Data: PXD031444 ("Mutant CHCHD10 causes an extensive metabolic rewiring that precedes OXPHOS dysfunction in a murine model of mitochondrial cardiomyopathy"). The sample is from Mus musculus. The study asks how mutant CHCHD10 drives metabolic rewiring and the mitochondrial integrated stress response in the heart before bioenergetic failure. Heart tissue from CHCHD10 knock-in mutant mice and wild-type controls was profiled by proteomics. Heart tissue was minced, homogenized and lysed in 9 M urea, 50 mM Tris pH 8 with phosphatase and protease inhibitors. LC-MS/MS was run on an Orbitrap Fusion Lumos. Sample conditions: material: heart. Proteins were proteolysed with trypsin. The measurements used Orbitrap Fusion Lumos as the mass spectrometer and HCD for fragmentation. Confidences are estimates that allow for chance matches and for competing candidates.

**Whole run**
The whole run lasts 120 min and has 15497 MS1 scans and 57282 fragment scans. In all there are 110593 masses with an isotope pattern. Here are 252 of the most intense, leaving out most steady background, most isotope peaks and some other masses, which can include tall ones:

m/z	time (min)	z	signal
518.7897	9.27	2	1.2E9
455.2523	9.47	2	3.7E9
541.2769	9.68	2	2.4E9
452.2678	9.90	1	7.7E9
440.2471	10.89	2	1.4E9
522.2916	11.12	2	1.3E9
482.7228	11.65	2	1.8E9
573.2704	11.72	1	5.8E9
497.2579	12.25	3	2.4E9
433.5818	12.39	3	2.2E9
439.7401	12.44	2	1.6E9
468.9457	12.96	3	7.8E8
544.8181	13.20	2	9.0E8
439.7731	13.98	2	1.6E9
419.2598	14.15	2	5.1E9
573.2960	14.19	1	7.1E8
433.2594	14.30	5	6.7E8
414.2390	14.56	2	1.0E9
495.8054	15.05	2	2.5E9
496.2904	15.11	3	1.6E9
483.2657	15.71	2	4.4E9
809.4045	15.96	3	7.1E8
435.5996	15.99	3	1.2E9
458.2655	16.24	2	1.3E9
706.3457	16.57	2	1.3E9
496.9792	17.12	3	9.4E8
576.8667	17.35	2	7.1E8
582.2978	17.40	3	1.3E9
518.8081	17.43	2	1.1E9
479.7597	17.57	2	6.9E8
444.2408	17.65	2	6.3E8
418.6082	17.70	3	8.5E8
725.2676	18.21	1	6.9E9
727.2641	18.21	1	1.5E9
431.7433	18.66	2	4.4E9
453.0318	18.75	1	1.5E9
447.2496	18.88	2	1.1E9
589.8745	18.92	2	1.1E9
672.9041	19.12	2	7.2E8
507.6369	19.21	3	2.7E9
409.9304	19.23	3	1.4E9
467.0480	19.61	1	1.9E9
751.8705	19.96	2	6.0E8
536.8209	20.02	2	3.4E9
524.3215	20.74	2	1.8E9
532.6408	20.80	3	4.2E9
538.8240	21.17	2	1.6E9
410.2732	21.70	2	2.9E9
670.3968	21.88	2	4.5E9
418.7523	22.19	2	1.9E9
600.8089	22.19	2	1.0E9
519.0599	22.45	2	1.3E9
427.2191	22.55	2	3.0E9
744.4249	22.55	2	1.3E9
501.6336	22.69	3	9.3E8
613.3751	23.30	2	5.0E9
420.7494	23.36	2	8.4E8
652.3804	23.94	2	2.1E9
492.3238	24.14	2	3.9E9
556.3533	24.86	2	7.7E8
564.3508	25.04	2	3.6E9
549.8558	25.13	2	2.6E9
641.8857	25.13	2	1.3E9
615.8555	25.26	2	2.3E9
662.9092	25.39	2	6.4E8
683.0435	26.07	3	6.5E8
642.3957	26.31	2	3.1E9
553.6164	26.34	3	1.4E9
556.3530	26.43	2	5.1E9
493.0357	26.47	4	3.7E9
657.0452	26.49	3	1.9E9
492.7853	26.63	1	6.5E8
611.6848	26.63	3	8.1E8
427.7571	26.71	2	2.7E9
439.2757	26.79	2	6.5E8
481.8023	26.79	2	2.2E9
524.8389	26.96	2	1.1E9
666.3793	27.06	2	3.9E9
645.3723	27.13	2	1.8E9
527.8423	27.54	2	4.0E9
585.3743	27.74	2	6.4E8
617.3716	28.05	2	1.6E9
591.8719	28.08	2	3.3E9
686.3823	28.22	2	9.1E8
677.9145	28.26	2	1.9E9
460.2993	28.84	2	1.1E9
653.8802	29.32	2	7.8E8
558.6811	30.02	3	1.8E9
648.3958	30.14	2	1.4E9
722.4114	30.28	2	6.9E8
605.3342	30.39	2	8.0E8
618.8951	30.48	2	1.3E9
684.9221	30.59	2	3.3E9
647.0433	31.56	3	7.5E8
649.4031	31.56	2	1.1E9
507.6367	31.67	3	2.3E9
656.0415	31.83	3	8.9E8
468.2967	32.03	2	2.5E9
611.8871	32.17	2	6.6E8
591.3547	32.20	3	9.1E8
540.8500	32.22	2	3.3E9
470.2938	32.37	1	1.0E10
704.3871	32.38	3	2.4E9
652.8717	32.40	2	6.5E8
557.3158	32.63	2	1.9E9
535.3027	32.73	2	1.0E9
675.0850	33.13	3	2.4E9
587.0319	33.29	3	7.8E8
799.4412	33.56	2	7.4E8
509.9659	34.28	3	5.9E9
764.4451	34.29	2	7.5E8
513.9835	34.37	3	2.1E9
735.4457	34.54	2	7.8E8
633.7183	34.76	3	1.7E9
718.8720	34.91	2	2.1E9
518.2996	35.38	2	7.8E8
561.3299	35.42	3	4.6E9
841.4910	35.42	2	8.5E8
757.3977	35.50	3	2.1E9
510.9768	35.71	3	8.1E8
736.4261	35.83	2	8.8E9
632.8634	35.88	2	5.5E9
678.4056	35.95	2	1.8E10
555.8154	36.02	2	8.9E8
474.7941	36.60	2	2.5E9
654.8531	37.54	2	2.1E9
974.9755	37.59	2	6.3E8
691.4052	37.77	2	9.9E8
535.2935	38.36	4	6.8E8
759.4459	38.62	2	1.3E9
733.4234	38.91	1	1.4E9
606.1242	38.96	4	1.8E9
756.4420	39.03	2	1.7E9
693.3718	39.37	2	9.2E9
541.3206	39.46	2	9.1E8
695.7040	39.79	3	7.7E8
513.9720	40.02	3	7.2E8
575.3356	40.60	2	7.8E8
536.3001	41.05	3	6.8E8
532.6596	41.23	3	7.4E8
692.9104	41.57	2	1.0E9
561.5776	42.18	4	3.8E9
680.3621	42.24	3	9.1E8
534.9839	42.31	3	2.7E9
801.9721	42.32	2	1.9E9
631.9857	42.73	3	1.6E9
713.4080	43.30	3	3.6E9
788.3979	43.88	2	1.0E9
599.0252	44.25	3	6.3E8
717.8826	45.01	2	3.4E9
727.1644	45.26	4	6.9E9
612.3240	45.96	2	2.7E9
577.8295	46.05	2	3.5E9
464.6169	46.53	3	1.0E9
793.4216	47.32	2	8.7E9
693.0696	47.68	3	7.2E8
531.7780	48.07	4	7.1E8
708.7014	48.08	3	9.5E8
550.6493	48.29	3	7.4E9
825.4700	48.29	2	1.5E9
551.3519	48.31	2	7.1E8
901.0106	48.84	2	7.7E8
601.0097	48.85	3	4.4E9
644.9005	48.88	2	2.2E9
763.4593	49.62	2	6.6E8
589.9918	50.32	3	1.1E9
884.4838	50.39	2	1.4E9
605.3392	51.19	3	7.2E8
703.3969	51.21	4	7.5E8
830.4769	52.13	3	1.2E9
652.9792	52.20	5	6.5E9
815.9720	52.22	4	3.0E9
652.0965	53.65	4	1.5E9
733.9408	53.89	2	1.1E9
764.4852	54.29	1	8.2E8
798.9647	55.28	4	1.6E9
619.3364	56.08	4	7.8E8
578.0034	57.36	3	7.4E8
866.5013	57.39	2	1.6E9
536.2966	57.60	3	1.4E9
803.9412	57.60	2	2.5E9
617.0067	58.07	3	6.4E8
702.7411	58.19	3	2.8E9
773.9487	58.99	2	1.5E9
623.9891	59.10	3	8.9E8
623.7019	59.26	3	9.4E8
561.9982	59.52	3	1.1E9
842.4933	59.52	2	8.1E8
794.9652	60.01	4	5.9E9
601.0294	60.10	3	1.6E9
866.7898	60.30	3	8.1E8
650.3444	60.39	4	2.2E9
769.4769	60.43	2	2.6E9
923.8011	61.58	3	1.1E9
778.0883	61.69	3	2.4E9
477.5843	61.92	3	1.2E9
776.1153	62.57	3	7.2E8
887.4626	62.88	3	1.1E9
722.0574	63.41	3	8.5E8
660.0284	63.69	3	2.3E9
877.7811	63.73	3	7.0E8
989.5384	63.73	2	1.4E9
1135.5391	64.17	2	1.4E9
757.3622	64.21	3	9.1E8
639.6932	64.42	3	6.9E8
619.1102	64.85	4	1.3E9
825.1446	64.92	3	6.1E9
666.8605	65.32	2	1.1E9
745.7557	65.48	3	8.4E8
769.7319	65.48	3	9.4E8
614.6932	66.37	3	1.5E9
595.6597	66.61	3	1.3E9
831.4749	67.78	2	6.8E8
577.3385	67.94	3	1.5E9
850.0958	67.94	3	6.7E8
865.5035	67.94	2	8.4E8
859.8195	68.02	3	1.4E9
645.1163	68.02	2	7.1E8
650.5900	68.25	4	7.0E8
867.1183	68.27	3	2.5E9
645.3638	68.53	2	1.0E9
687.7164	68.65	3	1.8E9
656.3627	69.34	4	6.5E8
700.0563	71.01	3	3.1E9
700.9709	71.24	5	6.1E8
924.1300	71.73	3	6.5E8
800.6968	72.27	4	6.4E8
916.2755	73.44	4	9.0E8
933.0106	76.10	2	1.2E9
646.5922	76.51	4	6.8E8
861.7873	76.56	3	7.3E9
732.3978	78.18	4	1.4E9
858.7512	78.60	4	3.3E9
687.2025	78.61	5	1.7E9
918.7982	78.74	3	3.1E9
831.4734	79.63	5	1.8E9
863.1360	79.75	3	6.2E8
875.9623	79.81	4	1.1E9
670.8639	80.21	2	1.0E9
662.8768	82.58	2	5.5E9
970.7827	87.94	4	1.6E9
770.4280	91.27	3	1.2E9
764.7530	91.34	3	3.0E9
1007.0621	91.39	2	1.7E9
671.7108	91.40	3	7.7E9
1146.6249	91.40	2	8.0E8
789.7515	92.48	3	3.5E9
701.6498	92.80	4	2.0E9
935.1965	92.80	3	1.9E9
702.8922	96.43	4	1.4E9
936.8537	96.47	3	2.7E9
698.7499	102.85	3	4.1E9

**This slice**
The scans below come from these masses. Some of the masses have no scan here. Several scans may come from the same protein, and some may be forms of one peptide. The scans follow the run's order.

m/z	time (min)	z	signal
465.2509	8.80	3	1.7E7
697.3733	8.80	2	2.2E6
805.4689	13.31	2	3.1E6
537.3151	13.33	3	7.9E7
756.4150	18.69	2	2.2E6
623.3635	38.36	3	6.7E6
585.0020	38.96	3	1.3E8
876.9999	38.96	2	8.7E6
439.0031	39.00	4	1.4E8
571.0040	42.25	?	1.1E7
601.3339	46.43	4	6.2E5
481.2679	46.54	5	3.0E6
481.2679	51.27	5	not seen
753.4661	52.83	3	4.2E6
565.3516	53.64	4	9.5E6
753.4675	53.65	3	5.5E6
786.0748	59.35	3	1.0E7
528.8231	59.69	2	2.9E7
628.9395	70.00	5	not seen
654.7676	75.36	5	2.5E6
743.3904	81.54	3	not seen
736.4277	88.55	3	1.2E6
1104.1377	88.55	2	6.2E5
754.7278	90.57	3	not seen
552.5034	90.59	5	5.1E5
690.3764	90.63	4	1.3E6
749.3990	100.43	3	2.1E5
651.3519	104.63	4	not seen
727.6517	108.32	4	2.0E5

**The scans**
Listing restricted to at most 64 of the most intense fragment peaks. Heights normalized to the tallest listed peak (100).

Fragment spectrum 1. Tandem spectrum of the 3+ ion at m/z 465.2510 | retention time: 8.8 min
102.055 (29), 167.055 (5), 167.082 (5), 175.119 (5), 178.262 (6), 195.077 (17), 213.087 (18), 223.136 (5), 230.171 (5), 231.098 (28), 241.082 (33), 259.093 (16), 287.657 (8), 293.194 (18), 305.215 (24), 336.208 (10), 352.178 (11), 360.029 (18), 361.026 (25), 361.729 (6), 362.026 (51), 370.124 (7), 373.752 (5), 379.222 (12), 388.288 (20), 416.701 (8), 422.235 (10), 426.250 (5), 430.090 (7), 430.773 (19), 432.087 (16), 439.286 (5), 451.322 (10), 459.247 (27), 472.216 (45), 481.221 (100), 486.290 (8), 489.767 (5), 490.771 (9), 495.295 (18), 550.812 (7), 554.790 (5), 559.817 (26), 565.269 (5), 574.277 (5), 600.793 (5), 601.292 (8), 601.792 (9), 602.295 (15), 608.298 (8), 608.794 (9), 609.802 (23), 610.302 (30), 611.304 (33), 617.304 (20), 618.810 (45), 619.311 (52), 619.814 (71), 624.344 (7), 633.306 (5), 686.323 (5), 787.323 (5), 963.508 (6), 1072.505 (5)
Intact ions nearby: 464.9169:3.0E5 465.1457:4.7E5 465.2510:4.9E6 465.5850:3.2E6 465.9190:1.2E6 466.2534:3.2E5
Peptide candidates:
#1 EEEENRRK(+304.21), 0.95
Source protein: Troponin T, cardiac muscle (Tnnt2, P50752)
Labelled peaks: 472.216: b7++, 241.082: b2-H2O, 102.055: a1, 231.098: a2, 459.247: prec-H2O+++, 559.817: y6-NH3++, 305.215: cleaved tag, 430.773: y4-NH3++, 495.295: y5-NH3++, 259.093: b2, 379.222: y6+++, 336.208: y5+++, 451.322: y1, 422.235: y7+++, 370.124: b3-H2O, 787.323: b6, 373.752: y3-NH3++, 439.286: y4++

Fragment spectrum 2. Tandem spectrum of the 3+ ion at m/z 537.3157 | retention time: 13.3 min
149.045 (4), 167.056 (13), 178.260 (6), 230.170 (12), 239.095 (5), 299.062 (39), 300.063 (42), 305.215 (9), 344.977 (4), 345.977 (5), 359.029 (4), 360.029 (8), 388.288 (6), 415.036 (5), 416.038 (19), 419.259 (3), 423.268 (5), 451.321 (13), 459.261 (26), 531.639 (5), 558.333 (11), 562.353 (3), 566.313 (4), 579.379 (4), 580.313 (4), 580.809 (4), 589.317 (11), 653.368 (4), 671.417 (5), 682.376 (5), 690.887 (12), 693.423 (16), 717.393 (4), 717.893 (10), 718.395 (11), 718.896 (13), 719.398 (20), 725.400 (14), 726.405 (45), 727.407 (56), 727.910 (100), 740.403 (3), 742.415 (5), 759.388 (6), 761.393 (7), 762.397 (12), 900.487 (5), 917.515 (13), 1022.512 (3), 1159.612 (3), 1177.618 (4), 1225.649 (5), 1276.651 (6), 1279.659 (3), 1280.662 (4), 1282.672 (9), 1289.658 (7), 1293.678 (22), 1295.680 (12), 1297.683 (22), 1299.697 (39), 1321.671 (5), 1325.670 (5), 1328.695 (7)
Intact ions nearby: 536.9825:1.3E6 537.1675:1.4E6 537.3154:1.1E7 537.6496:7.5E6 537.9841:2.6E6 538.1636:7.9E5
Peptide candidates:
#1 (+304.21)-NRINDNQK(+304.21), 0.90
Source protein: Troponin T, cardiac muscle (Tnnt2, P50752)
Labelled peaks: 459.261: b5++, 693.423: y3, 451.321: y1, 917.515: b5, 558.333: b2-NH3, 305.215: cleaved tag, 531.639: prec-NH3+++, 671.417: b3-NH3, 900.487: b5-NH3, 579.379: y2, 580.809: b7++ M+1, 580.313: b7++, 562.353: y2-NH3, 1159.612: b7, 419.259: b1

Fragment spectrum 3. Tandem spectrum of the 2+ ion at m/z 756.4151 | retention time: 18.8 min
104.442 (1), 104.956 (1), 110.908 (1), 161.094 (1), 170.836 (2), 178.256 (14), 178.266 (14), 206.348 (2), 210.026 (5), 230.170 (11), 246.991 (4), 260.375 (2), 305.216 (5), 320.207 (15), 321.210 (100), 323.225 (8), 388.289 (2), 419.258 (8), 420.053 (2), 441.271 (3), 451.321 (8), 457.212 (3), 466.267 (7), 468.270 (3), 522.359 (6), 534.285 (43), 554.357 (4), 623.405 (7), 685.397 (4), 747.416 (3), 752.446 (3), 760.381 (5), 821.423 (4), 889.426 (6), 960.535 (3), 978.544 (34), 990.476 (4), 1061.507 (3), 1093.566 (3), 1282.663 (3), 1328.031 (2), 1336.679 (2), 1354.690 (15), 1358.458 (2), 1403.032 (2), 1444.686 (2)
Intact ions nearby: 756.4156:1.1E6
Peptide candidates:
#1 (+304.21)-NDPEETAK(+304.21), 0.99
Source protein: Major vault protein (Mvp, Q9EQK5)
Labelled peaks: 534.285: b2, 978.544: y6, 451.321: y1, 419.258: b1, 623.405: y3, 889.426: b5, 522.359: y2, 760.381: b4, 305.216: cleaved tag, 990.476: b6, 1093.566: y7, 752.446: y4, 960.535: y6-H2O, 1061.507: b7, 747.416: prec-H2O++

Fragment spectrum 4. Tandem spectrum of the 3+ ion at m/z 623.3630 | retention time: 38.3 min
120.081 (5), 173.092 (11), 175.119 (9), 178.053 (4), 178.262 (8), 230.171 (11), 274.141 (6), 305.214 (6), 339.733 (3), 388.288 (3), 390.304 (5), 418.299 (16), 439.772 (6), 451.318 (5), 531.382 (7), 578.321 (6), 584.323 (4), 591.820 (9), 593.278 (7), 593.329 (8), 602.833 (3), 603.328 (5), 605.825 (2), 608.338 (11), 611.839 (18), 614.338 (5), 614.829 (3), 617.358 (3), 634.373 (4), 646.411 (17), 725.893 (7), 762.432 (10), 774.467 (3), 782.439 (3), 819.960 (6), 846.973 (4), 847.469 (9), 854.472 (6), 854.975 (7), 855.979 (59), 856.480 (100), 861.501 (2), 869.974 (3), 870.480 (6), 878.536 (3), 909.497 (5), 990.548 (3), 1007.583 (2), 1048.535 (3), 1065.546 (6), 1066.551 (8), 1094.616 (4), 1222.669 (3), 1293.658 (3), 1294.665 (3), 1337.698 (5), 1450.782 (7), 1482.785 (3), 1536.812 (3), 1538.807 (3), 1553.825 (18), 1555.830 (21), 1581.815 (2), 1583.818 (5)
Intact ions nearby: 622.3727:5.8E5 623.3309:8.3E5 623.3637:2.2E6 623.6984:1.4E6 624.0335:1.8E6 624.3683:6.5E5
Peptide candidates:
#1 (+304.21)-ILDQSEAEK(+304.21)AR, 0.99
Source protein: Major vault protein (Mvp, Q9EQK5)
Labelled peaks: 611.839: y8++, 646.411: b3, 418.299: b1, 762.432: EAEK(+304.21) internal, 175.119: y1, 1450.782: y10, 531.382: b2, 725.893: y10++, 439.772: y5++, 305.214: cleaved tag, 603.328: y8-NH3++, 1337.698: y9, 390.304: a1, 1094.616: y7, 617.358: prec-H2O+++, 602.833: y8-H2O++, 339.733: y3++, 990.548: b6, 774.467: b4, 1222.669: y8, 878.536: y5, 1007.583: y6, 861.501: b5

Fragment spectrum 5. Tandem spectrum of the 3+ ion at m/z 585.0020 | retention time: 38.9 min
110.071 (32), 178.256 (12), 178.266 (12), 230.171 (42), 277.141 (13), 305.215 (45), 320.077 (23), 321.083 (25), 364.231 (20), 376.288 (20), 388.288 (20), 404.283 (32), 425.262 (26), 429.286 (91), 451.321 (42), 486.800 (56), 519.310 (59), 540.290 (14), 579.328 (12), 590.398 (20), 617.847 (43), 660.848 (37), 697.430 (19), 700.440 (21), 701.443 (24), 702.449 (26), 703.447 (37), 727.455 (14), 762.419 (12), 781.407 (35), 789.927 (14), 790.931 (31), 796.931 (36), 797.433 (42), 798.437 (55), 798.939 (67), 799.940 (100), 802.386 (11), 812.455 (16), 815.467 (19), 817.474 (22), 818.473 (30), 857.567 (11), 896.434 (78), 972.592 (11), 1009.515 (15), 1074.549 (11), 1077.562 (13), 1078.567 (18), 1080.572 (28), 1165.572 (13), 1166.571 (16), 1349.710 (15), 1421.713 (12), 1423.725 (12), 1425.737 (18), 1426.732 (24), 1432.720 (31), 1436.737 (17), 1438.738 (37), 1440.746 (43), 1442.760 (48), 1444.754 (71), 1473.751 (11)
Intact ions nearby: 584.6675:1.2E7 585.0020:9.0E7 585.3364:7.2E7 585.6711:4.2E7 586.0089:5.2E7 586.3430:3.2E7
Peptide candidates:
#1 (+304.21)-VDFDDIHRK(+304.21), 0.99
Source protein: Troponin T, cardiac muscle (Tnnt2, P50752) (or a close relative)
Labelled peaks: 429.286: y4++, 896.434: b5, 519.310: b2, 486.800: y5++, 305.215: cleaved tag, 617.847: y7++, 451.321: y1, 781.407: b4, 110.071: H immonium, 404.283: b1, 376.288: a1, 364.231: y3-NH3++, 590.398: y2-NH3, 1009.515: b6, 1349.710: y8, 727.455: y3-NH3, 579.328: prec-NH3+++, 857.567: y4, 972.592: y5

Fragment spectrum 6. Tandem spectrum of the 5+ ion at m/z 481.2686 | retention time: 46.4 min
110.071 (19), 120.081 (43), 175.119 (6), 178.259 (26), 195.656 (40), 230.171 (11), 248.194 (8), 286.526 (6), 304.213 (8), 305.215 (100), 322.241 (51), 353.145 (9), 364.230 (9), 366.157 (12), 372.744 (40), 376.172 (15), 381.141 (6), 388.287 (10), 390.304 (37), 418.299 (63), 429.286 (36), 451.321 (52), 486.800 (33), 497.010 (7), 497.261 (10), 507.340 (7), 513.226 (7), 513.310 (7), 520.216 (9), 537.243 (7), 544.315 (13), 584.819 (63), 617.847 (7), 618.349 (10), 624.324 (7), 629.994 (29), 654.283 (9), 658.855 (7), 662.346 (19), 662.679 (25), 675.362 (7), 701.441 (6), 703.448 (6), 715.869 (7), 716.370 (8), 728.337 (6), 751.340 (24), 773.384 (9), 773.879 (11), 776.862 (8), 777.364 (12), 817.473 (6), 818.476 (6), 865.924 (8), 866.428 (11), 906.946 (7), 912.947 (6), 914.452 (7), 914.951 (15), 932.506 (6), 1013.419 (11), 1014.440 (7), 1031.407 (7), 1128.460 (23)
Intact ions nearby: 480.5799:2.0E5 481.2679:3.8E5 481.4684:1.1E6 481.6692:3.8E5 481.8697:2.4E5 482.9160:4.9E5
Peptide candidates:
#1 (+304.21)-IPD(-18.01)GERVDFDDIHRK(+304.21), 0.45
#2 (+304.21)-IPDGE(-18.01)RVDFDDIHRK(+304.21), 0.30
#3 (+304.21)-IPDGERVD(-18.01)FDDIHRK(+304.21), 0.05
#4 other, 0.20
Source protein: Troponin T, cardiac muscle (Tnnt2, P50752)
Labelled peaks (best match): 305.215: cleaved tag, 584.819: b8++, 418.299: b1, 451.321: y1, 120.081: F immonium, 372.744: y3++, 390.304: a1, 429.286: y4++, 486.800: y5++, 629.994: y13+++, 662.679: y14+++ M+1, 110.071: H immonium, 662.346: y14+++, 544.315: y6++, 618.349: y7++ M+1, 364.230: y3-NH3++, 773.384: b11++, 716.370: b10++ M+1, 304.213: y2++, 715.869: b10++, 617.847: y7++, 675.362: y8++, 537.243: PD(-18.01)GER internal, 286.526: y4+++, 381.141: PD(-18.01)GE internal

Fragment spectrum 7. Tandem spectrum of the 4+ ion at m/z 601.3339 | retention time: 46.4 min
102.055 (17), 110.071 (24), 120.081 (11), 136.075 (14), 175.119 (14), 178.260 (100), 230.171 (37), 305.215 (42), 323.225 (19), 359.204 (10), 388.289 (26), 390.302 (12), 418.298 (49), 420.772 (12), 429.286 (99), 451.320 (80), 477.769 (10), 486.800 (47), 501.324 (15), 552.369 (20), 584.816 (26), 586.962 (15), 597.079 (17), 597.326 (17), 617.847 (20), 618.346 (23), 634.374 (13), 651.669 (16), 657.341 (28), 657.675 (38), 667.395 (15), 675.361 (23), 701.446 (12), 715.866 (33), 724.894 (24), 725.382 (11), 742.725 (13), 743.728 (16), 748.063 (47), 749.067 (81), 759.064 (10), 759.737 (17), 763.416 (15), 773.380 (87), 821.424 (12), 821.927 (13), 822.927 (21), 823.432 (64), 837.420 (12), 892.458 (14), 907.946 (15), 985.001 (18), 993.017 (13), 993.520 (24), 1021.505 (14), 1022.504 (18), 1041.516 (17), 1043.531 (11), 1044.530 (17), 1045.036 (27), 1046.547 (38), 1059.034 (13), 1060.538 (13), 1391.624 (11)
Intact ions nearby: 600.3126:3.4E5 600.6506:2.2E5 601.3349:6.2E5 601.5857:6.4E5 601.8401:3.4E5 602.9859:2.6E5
Against scan 5, the neutral mass is about 649.32 Da heavier. The peaks in common include scan 5's y1, y4++, y5++ and y7++.
Peptide candidates:
#1 (+304.21)-IPD(-18.01)GERVDFDDIHRK(+304.21), 0.50
#2 (+304.21)-IPDGE(-18.01)RVDFDDIHRK(+304.21), 0.35
#3 other, 0.15
Source protein: Troponin T, cardiac muscle (Tnnt2, P50752)
Labelled peaks (best match): 429.286: y4++, 773.380: b11++, 451.320: y1, 418.298: b1, 486.800: y5++, 305.215: cleaved tag, 715.866: b10++, 584.816: b8++, 993.520: y14++ M+1, 724.894: y9++, 110.071: H immonium, 675.361: y8++, 618.346: y7++ M+1, 617.847: y7++, 597.326: prec-NH3++++ M+1, 102.055: E immonium, 597.079: prec-NH3++++, 993.017: y14++, 390.302: a1, 420.772: y4-NH3++, 120.081: F immonium, 477.769: b6++

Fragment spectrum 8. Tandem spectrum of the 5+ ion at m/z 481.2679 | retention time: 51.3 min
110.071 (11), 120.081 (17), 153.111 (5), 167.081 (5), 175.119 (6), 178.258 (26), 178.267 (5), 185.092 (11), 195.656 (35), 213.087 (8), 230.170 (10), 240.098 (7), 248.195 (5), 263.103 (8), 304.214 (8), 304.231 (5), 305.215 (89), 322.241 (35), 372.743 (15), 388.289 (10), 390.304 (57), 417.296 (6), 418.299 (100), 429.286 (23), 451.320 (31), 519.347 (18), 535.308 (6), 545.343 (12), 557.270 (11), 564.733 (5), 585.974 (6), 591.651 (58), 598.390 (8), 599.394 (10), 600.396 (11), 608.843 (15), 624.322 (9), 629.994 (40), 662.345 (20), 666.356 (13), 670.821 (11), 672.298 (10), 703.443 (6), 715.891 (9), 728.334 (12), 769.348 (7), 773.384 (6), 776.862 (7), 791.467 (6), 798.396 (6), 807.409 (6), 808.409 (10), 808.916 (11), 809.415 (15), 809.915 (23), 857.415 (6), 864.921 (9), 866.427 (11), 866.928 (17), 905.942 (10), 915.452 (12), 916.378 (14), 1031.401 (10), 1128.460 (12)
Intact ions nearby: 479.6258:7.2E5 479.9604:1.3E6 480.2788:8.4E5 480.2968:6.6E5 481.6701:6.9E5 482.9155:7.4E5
Peptide candidates:
#1 (+304.21)-IPDGERVDFD(-18.01)DIHRK(+304.21), 0.45
#2 (+304.21)-IPDGERVDFDD(-18.01)IHRK(+304.21), 0.45
Source protein: Troponin T, cardiac muscle (Tnnt2, P50752)
Labelled peaks (best match): 418.299: b1, 305.215: cleaved tag, 591.651: y12+++, 390.304: a1, 629.994: y13+++, 451.320: y1, 429.286: y4++, 662.345: y14+++, 120.081: F immonium, 608.843: y7++, 372.743: y3++, 666.356: y8++, 110.071: H immonium, 185.092: PD-CO internal, 715.891: y9++, 213.087: PD internal, 263.103: DF internal, 304.214: y2++, 535.308: y6++, 773.384: b11++

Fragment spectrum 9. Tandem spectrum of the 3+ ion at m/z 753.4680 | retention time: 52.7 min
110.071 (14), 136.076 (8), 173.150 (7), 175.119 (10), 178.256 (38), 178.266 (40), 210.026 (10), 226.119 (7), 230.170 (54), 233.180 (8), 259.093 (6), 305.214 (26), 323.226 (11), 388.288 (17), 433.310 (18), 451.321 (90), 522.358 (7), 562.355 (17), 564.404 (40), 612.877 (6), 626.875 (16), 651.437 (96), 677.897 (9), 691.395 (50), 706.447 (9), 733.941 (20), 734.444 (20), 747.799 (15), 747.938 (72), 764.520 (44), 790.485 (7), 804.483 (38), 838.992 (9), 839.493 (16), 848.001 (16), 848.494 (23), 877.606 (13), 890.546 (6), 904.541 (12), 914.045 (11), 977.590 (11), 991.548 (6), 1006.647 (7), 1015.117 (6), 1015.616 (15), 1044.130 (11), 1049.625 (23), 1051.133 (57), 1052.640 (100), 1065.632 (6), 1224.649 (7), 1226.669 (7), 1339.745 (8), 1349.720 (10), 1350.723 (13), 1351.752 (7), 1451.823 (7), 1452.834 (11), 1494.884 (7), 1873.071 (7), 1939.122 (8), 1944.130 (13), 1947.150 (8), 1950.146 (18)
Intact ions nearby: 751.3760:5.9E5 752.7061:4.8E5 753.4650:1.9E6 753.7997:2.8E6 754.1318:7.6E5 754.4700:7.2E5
Peptide candidates:
#1 (+304.21)-KK(+304.21)EEEELISLK(+304.21), 0.80
#2 K(+304.21)K(+304.21)EEEELISLK(+304.21), 0.15
Source protein: Troponin T, cardiac muscle (Tnnt2, P50752)
Labelled peaks (best match): 651.437: y3, 451.321: y1, 747.938: b7++, 691.395: b6++, 764.520: y4, 564.404: y2, 804.483: b8++, 305.214: cleaved tag, 433.310: b1, 562.355: b4++, 626.875: b5++, 848.001: b9++, 839.493: b9-NH3++, 747.799: prec-NH3+++, 877.606: y5, 904.541: b10++, 838.992: b9-H2O++, 1006.647: y6, 1494.884: b7, 259.093: EE internal

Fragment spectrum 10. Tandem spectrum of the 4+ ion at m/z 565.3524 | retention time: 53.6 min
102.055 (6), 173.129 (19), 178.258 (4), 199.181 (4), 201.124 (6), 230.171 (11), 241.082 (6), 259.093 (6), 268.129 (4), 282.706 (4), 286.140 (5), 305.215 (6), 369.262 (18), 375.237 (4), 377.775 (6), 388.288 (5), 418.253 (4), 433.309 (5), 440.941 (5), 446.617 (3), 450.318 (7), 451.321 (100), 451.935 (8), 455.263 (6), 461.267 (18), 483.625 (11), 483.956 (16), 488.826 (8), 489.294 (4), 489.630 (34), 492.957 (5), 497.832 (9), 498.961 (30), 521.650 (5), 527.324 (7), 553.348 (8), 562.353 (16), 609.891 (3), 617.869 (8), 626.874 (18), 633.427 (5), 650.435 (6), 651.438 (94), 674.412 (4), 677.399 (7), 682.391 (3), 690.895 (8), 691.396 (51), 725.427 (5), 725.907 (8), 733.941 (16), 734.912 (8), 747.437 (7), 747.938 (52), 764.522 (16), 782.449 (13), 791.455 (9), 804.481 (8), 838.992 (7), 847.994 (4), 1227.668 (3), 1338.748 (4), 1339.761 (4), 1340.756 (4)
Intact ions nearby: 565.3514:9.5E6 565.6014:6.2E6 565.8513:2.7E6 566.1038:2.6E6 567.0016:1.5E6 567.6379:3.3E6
Peptide candidates:
#1 (+304.21)-KK(+304.21)EEEELISLK(+304.21), 0.90
#2 K(+304.21)K(+304.21)EEEELISLK(+304.21), 0.05
Source protein: Troponin T, cardiac muscle (Tnnt2, P50752)
Labelled peaks (best match): 451.321: y1, 651.438: y3, 747.938: b7++, 691.396: b6++, 498.961: b7+++, 173.129: IS-CO internal, 461.267: b6+++, 626.874: b5++, 764.522: y4, 562.353: b4++, 497.832: b3++, 488.826: b3-H2O++, 804.481: b8++, 553.348: b4-H2O++, 617.869: b5-H2O++, 838.992: b9-H2O++, 259.093: EE internal, 102.055: E immonium, 305.215: cleaved tag, 201.124: IS internal, 241.082: EE-H2O internal, 633.427: y3-H2O, 433.309: b1, 847.994: b9++, 418.253: b5+++, 375.237: b4+++, 282.706: y2++, 682.391: b6-H2O++

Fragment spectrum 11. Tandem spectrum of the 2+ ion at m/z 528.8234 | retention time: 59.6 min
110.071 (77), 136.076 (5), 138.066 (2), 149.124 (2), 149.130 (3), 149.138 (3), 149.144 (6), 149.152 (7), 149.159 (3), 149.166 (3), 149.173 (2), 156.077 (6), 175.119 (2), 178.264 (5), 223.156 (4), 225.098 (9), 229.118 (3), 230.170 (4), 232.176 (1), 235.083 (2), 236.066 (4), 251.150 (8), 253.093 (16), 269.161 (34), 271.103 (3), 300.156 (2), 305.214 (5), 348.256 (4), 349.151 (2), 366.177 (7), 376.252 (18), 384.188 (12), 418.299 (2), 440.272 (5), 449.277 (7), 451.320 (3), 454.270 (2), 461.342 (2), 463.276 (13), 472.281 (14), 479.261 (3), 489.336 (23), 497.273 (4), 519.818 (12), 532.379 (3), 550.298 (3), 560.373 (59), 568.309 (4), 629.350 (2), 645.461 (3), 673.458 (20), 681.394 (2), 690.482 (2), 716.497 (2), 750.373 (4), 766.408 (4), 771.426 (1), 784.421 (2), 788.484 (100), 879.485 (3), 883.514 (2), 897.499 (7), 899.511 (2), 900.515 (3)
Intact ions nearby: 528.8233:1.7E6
Peptide candidates:
#1 (+304.21)-ALAIDHL, 0.80
#2 (+304.21)-ALALDHL, 0.15
Source protein: Troponin T, cardiac muscle (Tnnt2, P50752) (or a close relative)
Labelled peaks (best match): 788.484: b5, 110.071: H immonium, 560.373: b3, 269.161: y2, 489.336: b2, 673.458: b4, 376.252: b1, 253.093: DH internal, 463.276: b6++, 384.188: y3, 519.818: prec-H2O++, 225.098: DH-CO internal, 251.150: y2-H2O, 366.177: y3-H2O, 305.214: cleaved tag, 348.256: a1, 568.309: y5, 497.273: y4, 532.379: a3, 550.298: y5-H2O, 645.461: a4, 229.118: ID internal, 479.261: y4-H2O, 454.270: b6-H2O++, 681.394: y6, 300.156: AID internal, 461.342: a2

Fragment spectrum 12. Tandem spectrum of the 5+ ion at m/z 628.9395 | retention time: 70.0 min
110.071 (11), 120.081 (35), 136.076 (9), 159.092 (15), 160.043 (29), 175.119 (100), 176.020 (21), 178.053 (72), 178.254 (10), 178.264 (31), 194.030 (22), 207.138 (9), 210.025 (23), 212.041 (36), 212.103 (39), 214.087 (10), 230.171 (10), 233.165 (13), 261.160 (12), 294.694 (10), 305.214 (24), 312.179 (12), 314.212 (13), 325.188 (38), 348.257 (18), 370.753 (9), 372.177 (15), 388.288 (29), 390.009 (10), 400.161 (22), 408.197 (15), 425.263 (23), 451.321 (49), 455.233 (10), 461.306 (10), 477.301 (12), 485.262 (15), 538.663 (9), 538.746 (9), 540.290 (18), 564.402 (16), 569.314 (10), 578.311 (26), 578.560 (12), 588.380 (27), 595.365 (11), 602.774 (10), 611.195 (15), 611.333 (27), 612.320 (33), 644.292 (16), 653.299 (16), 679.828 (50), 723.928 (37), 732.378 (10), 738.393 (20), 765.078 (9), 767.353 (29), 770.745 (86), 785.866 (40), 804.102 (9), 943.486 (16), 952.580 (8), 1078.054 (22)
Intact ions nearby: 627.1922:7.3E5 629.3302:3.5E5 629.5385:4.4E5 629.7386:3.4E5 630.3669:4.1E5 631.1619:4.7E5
Peptide candidates:
#1 LFM(+15.99)PNLVPPK(+304.21)IPDGERVDFDDIHR, 0.90
Source protein: Troponin T, cardiac muscle (Tnnt2, P50752)
Labelled peaks: 175.119: y1, 770.745: y17+++, 679.828: y11++, 785.866: y13++, 325.188: PNL internal, 120.081: F immonium, 305.214: cleaved tag, 425.263: y3, 738.393: y16+++, 540.290: y4, 408.197: b3, 233.165: a2, 261.160: b2, 312.179: y2, 110.071: H immonium, 732.378: b6, 952.580: PPK(+304.21)IPD internal

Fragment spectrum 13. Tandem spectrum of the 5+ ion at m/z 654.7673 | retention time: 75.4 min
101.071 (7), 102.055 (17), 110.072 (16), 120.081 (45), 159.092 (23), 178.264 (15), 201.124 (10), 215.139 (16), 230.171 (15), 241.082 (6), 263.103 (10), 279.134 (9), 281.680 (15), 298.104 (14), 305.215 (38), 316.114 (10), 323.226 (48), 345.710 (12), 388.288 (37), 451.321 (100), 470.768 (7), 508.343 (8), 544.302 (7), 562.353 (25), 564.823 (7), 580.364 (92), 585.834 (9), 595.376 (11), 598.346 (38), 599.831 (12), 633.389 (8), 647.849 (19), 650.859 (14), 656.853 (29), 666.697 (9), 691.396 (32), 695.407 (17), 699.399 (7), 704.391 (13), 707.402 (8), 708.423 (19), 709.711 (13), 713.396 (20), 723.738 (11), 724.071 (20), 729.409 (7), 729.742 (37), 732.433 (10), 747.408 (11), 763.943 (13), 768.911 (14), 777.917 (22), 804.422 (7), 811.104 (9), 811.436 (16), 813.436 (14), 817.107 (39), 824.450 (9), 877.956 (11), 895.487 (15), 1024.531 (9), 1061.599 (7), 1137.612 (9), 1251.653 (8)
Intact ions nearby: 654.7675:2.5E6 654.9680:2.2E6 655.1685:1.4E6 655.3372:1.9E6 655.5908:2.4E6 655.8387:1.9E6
Peptide candidates:
#1 (+304.21)-ELWQSIHNLEAEK(+304.21)FDLQEK(+304.21), 0.99
Source protein: Troponin T, cardiac muscle (Tnnt2, P50752)
Labelled peaks: 451.321: y1, 580.364: y2, 120.081: F immonium, 817.107: b15+++, 305.215: cleaved tag, 729.742: b13+++, 691.396: y12+++, 656.853: b8++, 562.353: y2-H2O, 159.092: W immonium, 777.917: b10++, 713.396: b9++, 708.423: y3, 647.849: b8-H2O++, 102.055: E immonium, 695.407: K(+304.21)FD internal, 110.072: H immonium, 281.680: y2-H2O++, 768.911: b10-H2O++, 813.436: b11++, 704.391: b9-H2O++, 345.710: y3-H2O++, 599.831: b7++, 877.956: b12++, 263.103: FD internal, 201.124: SI internal, 824.450: EK(+304.21)FD internal, 633.389: AEK(+304.21) internal, 1061.599: b6, 101.071: Q immonium

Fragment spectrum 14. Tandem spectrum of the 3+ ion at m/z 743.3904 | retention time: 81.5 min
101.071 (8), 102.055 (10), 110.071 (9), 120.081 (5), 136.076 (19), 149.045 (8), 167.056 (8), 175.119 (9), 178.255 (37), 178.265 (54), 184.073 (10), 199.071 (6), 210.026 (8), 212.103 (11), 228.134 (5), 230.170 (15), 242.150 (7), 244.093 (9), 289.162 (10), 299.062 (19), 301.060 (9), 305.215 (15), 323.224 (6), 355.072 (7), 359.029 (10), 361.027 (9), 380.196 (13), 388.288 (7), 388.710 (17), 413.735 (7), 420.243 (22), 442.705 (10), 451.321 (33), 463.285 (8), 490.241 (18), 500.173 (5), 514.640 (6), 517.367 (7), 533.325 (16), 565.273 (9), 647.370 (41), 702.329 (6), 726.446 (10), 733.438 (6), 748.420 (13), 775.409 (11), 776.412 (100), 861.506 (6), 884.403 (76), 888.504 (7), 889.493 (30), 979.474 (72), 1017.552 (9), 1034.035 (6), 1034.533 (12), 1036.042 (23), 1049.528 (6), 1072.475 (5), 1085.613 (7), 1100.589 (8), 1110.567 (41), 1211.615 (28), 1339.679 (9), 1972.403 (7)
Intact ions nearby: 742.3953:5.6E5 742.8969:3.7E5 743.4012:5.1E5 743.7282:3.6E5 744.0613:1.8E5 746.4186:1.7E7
Peptide candidates:
#1 (+304.21)-DLNELQTLIE(-18.01)AHFENR, 0.90
Source protein: Troponin T, cardiac muscle (Tnnt2, P50752)
Labelled peaks: 776.412: b4, 884.403: y7, 979.474: y8-H2O, 647.370: b3, 1110.567: y9, 889.493: b5, 1211.615: y10, 420.243: b1, 490.241: y8-H2O++, 533.325: b2, 305.215: cleaved tag, 748.420: a4, 442.705: y7++, 102.055: E immonium, 289.162: y2, 1017.552: b6, 244.093: NE internal, 565.273: y4, 175.119: y1, 110.071: H immonium, 1339.679: y11, 101.071: Q immonium, 1100.589: b7-H2O, 242.150: LQ internal, 861.506: a5, 702.329: y5, 228.134: LN internal, 120.081: F immonium

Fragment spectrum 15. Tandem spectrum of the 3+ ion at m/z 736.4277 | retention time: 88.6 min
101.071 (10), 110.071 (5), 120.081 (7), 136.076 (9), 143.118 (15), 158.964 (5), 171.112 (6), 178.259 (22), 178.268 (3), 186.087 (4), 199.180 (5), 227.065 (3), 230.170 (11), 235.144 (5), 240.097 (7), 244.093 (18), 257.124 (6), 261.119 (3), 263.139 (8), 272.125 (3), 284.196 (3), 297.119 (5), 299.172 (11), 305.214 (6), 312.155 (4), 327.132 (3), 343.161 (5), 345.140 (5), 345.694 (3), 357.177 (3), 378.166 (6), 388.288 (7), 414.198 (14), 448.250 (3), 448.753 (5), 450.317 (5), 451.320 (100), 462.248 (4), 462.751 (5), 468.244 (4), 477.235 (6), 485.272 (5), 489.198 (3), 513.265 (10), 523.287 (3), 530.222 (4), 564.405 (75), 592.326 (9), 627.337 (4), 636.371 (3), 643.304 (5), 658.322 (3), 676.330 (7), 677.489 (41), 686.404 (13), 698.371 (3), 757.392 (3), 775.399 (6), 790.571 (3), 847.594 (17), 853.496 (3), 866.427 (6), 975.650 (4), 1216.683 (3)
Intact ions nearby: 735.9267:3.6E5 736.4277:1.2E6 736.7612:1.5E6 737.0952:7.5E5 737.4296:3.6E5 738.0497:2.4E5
Peptide candidates:
#1 GIQDVYVLSEQQGLLLK(+304.21), 0.99
Source protein: Major vault protein (Mvp, Q9EQK5)
Labelled peaks: 451.320: y1, 564.405: y2, 677.489: y3, 244.093: QD internal, 847.594: y5, 143.118: a2, 414.198: b4, 299.172: b3, 513.265: b5, 101.071: Q immonium, 136.076: Y immonium, 263.139: VY internal, 676.330: b6, 378.166: DVY internal, 305.214: cleaved tag, 775.399: b7, 171.112: b2, 257.124: QQ internal, 477.235: DVYV internal, 343.161: QDV internal, 485.272: a5, 235.144: VY-CO internal, 345.140: SEQ internal, 975.650: y6, 186.087: QG internal, 327.132: SEQ-H2O internal, 790.571: y4, 284.196: GLL internal, 658.322: b6-H2O, 357.177: IQD internal, 757.392: b7-H2O

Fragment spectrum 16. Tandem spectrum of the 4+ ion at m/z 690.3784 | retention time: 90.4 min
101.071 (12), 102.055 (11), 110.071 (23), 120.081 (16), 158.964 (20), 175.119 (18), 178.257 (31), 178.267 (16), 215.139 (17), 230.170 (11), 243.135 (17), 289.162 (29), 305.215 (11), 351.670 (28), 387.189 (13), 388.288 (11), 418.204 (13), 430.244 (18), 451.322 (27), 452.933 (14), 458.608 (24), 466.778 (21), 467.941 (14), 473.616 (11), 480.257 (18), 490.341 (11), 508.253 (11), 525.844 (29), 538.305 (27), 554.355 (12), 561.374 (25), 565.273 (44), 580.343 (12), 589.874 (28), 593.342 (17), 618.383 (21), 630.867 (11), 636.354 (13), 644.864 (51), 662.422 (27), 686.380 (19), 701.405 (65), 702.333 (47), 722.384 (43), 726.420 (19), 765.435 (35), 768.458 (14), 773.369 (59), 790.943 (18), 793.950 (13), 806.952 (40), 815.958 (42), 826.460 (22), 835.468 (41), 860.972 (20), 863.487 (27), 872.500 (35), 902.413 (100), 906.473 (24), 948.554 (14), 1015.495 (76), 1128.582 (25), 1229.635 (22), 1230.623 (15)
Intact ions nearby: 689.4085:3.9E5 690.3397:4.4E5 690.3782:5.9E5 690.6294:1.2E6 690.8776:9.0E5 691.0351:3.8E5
Against scan 14, this peptide measures about 530.34 Da heavier. Recurring here: that scan's y1, y2, y4 and y5.
Peptide candidates:
#1 RVEK(+304.21)DLNELQTLIEAHFENR, 0.99
Source protein: Troponin T, cardiac muscle (Tnnt2, P50752)
Labelled peaks: 902.413: y7, 1015.495: y8, 701.405: b9++, 773.369: y6, 644.864: b8++, 702.333: y5, 565.273: y4, 815.958: b11++, 806.952: b11-H2O++, 765.435: b10++, 872.500: b12++, 289.162: y2, 351.670: y5++, 863.487: b12-H2O++, 1128.582: y9, 110.071: H immonium, 1229.635: y10, 466.778: b5++, 175.119: y1, 430.244: b8+++, 215.139: TL internal, 243.135: EL internal, 120.081: b2-NH3++, 467.941: b9+++, 387.189: y6++, 636.354: b8-NH3++, 418.204: y3, 101.071: Q immonium, 580.343: b7++, 508.253: y8++, 102.055: E immonium, 305.215: cleaved tag

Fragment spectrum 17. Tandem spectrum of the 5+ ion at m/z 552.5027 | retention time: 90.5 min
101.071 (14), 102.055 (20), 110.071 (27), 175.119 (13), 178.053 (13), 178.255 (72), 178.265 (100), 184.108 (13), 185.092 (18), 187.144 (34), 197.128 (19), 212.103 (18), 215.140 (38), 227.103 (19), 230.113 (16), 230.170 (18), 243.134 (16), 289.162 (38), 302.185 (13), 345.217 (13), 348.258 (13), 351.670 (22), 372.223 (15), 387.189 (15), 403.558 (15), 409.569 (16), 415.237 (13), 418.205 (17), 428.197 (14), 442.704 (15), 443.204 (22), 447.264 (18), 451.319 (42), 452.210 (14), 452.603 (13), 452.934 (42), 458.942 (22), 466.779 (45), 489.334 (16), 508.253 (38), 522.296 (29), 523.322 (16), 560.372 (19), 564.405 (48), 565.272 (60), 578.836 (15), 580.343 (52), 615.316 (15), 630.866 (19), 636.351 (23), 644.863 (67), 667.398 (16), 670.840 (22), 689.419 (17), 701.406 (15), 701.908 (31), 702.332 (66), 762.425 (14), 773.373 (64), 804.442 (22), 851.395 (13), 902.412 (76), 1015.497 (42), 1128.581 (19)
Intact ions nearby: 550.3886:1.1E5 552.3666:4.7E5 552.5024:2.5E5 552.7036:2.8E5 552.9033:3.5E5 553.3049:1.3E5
The same neutral mass as scan 16, at another charge and at about the same time. The peaks in common include that scan's y5, y5++, y6, y6++, y7, y8, y8++ and y9.
Peptide candidates:
#1 RVEK(+304.21)DLNELQTLIEAHFENR, 0.99
Source protein: Troponin T, cardiac muscle (Tnnt2, P50752)
Labelled peaks: 902.412: y7, 644.863: b8++, 702.332: y5, 773.373: y6, 565.272: y4, 580.343: b7++, 466.779: b5++, 1015.497: y8, 215.140: TL internal, 289.162: y2, 508.253: y8++, 187.144: TL-CO internal, 110.071: H immonium, 636.351: b8-NH3++, 351.670: y5++, 670.840: y11-NH3++, 102.055: E immonium, 1128.581: y9, 197.128: TL-H2O internal, 212.103: QT-H2O internal, 418.205: y3, 230.113: QT internal, 523.322: b6++, 243.134: EL internal, 387.189: y6++, 701.406: b9++, 615.316: y10++, 442.704: y7-H2O++, 101.071: Q immonium, 175.119: y1, 184.108: b3-H2O++

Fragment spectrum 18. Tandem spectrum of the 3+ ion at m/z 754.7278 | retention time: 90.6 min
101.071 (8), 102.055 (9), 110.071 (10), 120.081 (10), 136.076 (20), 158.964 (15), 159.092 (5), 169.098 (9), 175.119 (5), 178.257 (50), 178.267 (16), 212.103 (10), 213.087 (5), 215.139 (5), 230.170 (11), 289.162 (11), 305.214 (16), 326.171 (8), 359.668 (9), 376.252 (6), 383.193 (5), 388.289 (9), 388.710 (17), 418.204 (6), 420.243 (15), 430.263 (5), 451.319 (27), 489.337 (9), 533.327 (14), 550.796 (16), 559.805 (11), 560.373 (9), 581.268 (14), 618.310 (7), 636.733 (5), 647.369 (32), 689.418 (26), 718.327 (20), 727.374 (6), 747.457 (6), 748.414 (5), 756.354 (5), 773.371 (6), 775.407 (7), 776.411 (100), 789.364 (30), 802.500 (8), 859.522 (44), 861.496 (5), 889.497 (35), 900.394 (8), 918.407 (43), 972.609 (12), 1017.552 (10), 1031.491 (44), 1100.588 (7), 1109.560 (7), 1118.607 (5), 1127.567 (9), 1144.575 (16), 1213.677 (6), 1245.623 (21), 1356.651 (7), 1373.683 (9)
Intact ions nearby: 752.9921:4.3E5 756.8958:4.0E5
Peptide candidates:
#1 (+304.21)-DLNELQTLIEAH(+15.99)FENR, 0.25
#2 other, 0.75
Source protein: Troponin T, cardiac muscle (Tnnt2, P50752), if the peptide is right
Labelled peaks: 776.411: b4, 1031.491: y8, 918.407: y7, 889.497: b5, 647.369: b3, 789.364: y6, 1245.623: y10, 718.327: y5, 1144.575: y9, 305.214: cleaved tag, 420.243: b1, 533.327: b2, 289.162: y2, 120.081: F immonium, 1017.552: b6, 110.071: H immonium, 1373.683: y11, 359.668: y5++, 102.055: E immonium, 900.394: y7-H2O, 101.071: Q immonium, 1100.588: b7-H2O, 1356.651: y11-NH3, 418.204: y3, 1213.677: b8-H2O, 1118.607: b7, 175.119: y1, 861.496: a5, 748.414: a4, 215.139: TL internal

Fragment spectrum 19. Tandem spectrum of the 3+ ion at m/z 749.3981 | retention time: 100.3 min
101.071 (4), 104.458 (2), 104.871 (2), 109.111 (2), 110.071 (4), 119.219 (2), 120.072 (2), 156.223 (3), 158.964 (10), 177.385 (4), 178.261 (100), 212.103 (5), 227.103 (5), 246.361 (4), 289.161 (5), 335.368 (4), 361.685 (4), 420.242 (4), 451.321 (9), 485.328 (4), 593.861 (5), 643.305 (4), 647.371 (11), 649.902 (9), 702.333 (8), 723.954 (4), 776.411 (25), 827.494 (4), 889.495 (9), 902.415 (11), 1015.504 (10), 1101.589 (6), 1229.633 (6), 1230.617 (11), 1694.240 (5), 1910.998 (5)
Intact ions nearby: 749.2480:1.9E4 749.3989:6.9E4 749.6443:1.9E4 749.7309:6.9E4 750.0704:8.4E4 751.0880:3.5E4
Relative to scan 14, this peptide measures about 18.02 Da heavier. The peaks in common include scan 14's b1, b3, b4, b5, y2 and y5. Moved by the same mass: scan 14's y7 to 902.415, y10 to 1229.633.
Peptide candidates:
#1 (+304.21)-DLNELQTLIEAHFENR, 0.99
Source protein: Troponin T, cardiac muscle (Tnnt2, P50752)
Labelled peaks: 776.411: b4, 647.371: b3, 902.415: y7, 1015.504: y8, 889.495: b5, 702.333: y5, 1229.633: y10, 1101.589: b7-NH3, 289.161: y2, 420.242: b1, 110.071: H immonium, 101.071: Q immonium

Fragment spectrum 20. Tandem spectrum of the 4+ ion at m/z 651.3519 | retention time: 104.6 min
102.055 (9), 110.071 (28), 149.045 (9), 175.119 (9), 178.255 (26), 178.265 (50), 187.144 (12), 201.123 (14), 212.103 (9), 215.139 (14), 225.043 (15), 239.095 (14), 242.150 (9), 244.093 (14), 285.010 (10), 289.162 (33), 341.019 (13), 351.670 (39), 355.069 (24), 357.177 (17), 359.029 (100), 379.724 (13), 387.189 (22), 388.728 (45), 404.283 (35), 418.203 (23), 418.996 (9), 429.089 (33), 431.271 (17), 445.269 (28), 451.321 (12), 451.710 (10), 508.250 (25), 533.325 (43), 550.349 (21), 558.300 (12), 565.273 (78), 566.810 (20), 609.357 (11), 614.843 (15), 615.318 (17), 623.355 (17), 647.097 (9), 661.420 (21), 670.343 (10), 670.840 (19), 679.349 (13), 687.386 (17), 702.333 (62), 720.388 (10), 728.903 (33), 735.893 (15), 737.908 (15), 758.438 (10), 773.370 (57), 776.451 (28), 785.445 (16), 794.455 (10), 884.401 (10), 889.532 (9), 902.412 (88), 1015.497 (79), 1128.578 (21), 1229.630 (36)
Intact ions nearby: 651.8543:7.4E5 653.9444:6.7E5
Relative to scan 17, the neutral mass is about 156.10 Da lighter. The peaks in common include that scan's y5++, y6, y6++, y7, y8, y8++, y9 and y10++. Shifted by that mass, divided by the ion's charge: that scan's b5++ to 388.728 (b4++ here), b6++ to 445.269 (b5++ here), b8++ to 566.810 (b7++ here), b9++ to 623.355 (b8++ here).
Peptide candidates:
#1 VEK(+304.21)DLNELQTLIEAHFENR, 0.99
Source protein: Troponin T, cardiac muscle (Tnnt2, P50752)
Labelled peaks: 902.412: y7, 1015.497: y8, 565.273: y4, 702.333: y5, 773.370: y6, 388.728: b4++, 351.670: y5++, 1229.630: y10, 289.162: y2, 728.903: b10-H2O++, 445.269: b5++, 110.071: H immonium, 776.451: b4, 508.250: y8++, 418.203: y3, 387.189: y6++, 661.420: b3, 1128.578: y9, 566.810: b7++, 670.840: y11-NH3++, 623.355: b8++, 615.318: y10++, 687.386: b9++, 357.177: LNE internal, 785.445: b11-H2O++, 614.843: b8-NH3++, 737.908: b10++, 735.893: y12++, 215.139: TL internal, 201.123: a2, 244.093: NE internal, 379.724: b4-H2O++, 679.349: y11++, 558.300: b7-NH3++, 187.144: TL-CO internal, 794.455: b11++, 670.343: y11-H2O++, 451.710: y7++, 758.438: b4-H2O, 884.401: y7-H2O, 242.150: LQ internal, 889.532: b5, 175.119: y1, 647.097: prec-NH3++++, 102.055: E immonium

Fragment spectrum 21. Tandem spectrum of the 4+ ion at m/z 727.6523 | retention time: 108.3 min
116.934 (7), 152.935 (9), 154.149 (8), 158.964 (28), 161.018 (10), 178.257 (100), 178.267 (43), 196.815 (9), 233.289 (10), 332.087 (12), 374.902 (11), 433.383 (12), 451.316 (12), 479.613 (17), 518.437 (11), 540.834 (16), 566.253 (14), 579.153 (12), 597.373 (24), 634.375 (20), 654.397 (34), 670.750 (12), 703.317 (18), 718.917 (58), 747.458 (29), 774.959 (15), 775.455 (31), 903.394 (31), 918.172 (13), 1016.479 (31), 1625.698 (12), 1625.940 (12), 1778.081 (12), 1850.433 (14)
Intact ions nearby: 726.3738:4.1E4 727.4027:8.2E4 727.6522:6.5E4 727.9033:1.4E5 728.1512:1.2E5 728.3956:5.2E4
Peptide candidates:
#1 (+304.21)-VEK(+304.21)DLNELQTLIEAHFEN(+0.98)R, 0.85
#2 other, 0.15
Source protein: Troponin T, cardiac muscle (Tnnt2, P50752)
Labelled peaks: 718.917: b7++, 654.397: b6++, 775.455: b8++, 1016.479: y8, 903.394: y7, 597.373: b5++, 703.317: y5, 540.834: b4++, 566.253: y4

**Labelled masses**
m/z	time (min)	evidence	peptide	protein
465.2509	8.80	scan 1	EEEENRRK(+304.21)	Tnnt2
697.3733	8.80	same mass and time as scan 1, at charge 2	EEEENRRK(+304.21)	Tnnt2
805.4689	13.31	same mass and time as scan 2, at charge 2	(+304.21)-NRINDNQK(+304.21)	Tnnt2
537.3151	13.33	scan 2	(+304.21)-NRINDNQK(+304.21)	Tnnt2
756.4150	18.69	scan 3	(+304.21)-NDPEETAK(+304.21)	Mvp
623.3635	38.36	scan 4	(+304.21)-ILDQSEAEK(+304.21)AR	Mvp
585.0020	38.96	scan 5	(+304.21)-VDFDDIHRK(+304.21)	Tnnt2 (or a close relative)
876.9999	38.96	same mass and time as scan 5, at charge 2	(+304.21)-VDFDDIHRK(+304.21)	Tnnt2 (or a close relative)
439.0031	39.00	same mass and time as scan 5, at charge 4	(+304.21)-VDFDDIHRK(+304.21)	Tnnt2 (or a close relative)
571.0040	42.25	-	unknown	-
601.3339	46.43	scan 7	(+304.21)-IPD(-18.01)GERVDFDDIHRK(+304.21) (site uncertain)	Tnnt2
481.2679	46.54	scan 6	(+304.21)-IPD(-18.01)GERVDFDDIHRK(+304.21) (site uncertain)	Tnnt2
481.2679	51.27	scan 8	(+304.21)-IPDGERVDFD(-18.01)DIHRK(+304.21) (site uncertain)	Tnnt2
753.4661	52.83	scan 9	(+304.21)-KK(+304.21)EEEELISLK(+304.21) (site uncertain)	Tnnt2
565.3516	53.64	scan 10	(+304.21)-KK(+304.21)EEEELISLK(+304.21) (site uncertain)	Tnnt2
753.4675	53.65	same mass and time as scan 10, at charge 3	(+304.21)-KK(+304.21)EEEELISLK(+304.21) (site uncertain)	Tnnt2
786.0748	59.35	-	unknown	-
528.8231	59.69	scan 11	(+304.21)-ALAIDHL (I or L uncertain)	Tnnt2 (or a close relative)
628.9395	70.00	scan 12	LFM(+15.99)PNLVPPK(+304.21)IPDGERVDFDDIHR	Tnnt2
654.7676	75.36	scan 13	(+304.21)-ELWQSIHNLEAEK(+304.21)FDLQEK(+304.21)	Tnnt2
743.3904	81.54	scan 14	(+304.21)-DLNELQTLIE(-18.01)AHFENR	Tnnt2
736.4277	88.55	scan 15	GIQDVYVLSEQQGLLLK(+304.21)	Mvp
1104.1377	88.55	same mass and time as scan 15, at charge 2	GIQDVYVLSEQQGLLLK(+304.21)	Mvp
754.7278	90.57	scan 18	(+304.21)-DLNELQTLIEAH(+15.99)FENR (only a guess)	Tnnt2, if the peptide is right
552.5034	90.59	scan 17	RVEK(+304.21)DLNELQTLIEAHFENR	Tnnt2
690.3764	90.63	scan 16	RVEK(+304.21)DLNELQTLIEAHFENR	Tnnt2
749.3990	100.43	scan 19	(+304.21)-DLNELQTLIEAHFENR	Tnnt2
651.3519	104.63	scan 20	VEK(+304.21)DLNELQTLIEAHFENR	Tnnt2
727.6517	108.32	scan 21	(+304.21)-VEK(+304.21)DLNELQTLIEAHFEN(+0.98)R	Tnnt2

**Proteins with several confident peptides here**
- Scans 1, 2, 5, 6, 7, 8, 9, 10, 11, 12, 13, 14, 16, 17, 19, 20 and 21: 11 peptides of Troponin T, cardiac muscle (Tnnt2, P50752). These scans cover residues 82-137, 173-180, 231-237, 248-266 and 279-286 of its 301 residues. 2 of the peptides could also come from a close relative. Scan 18 may belong here too.
- Scans 3, 4 and 15: 3 peptides of Major vault protein (Mvp, Q9EQK5). These scans cover residues 319-335, 553-560 and 693-703 of its 861 residues.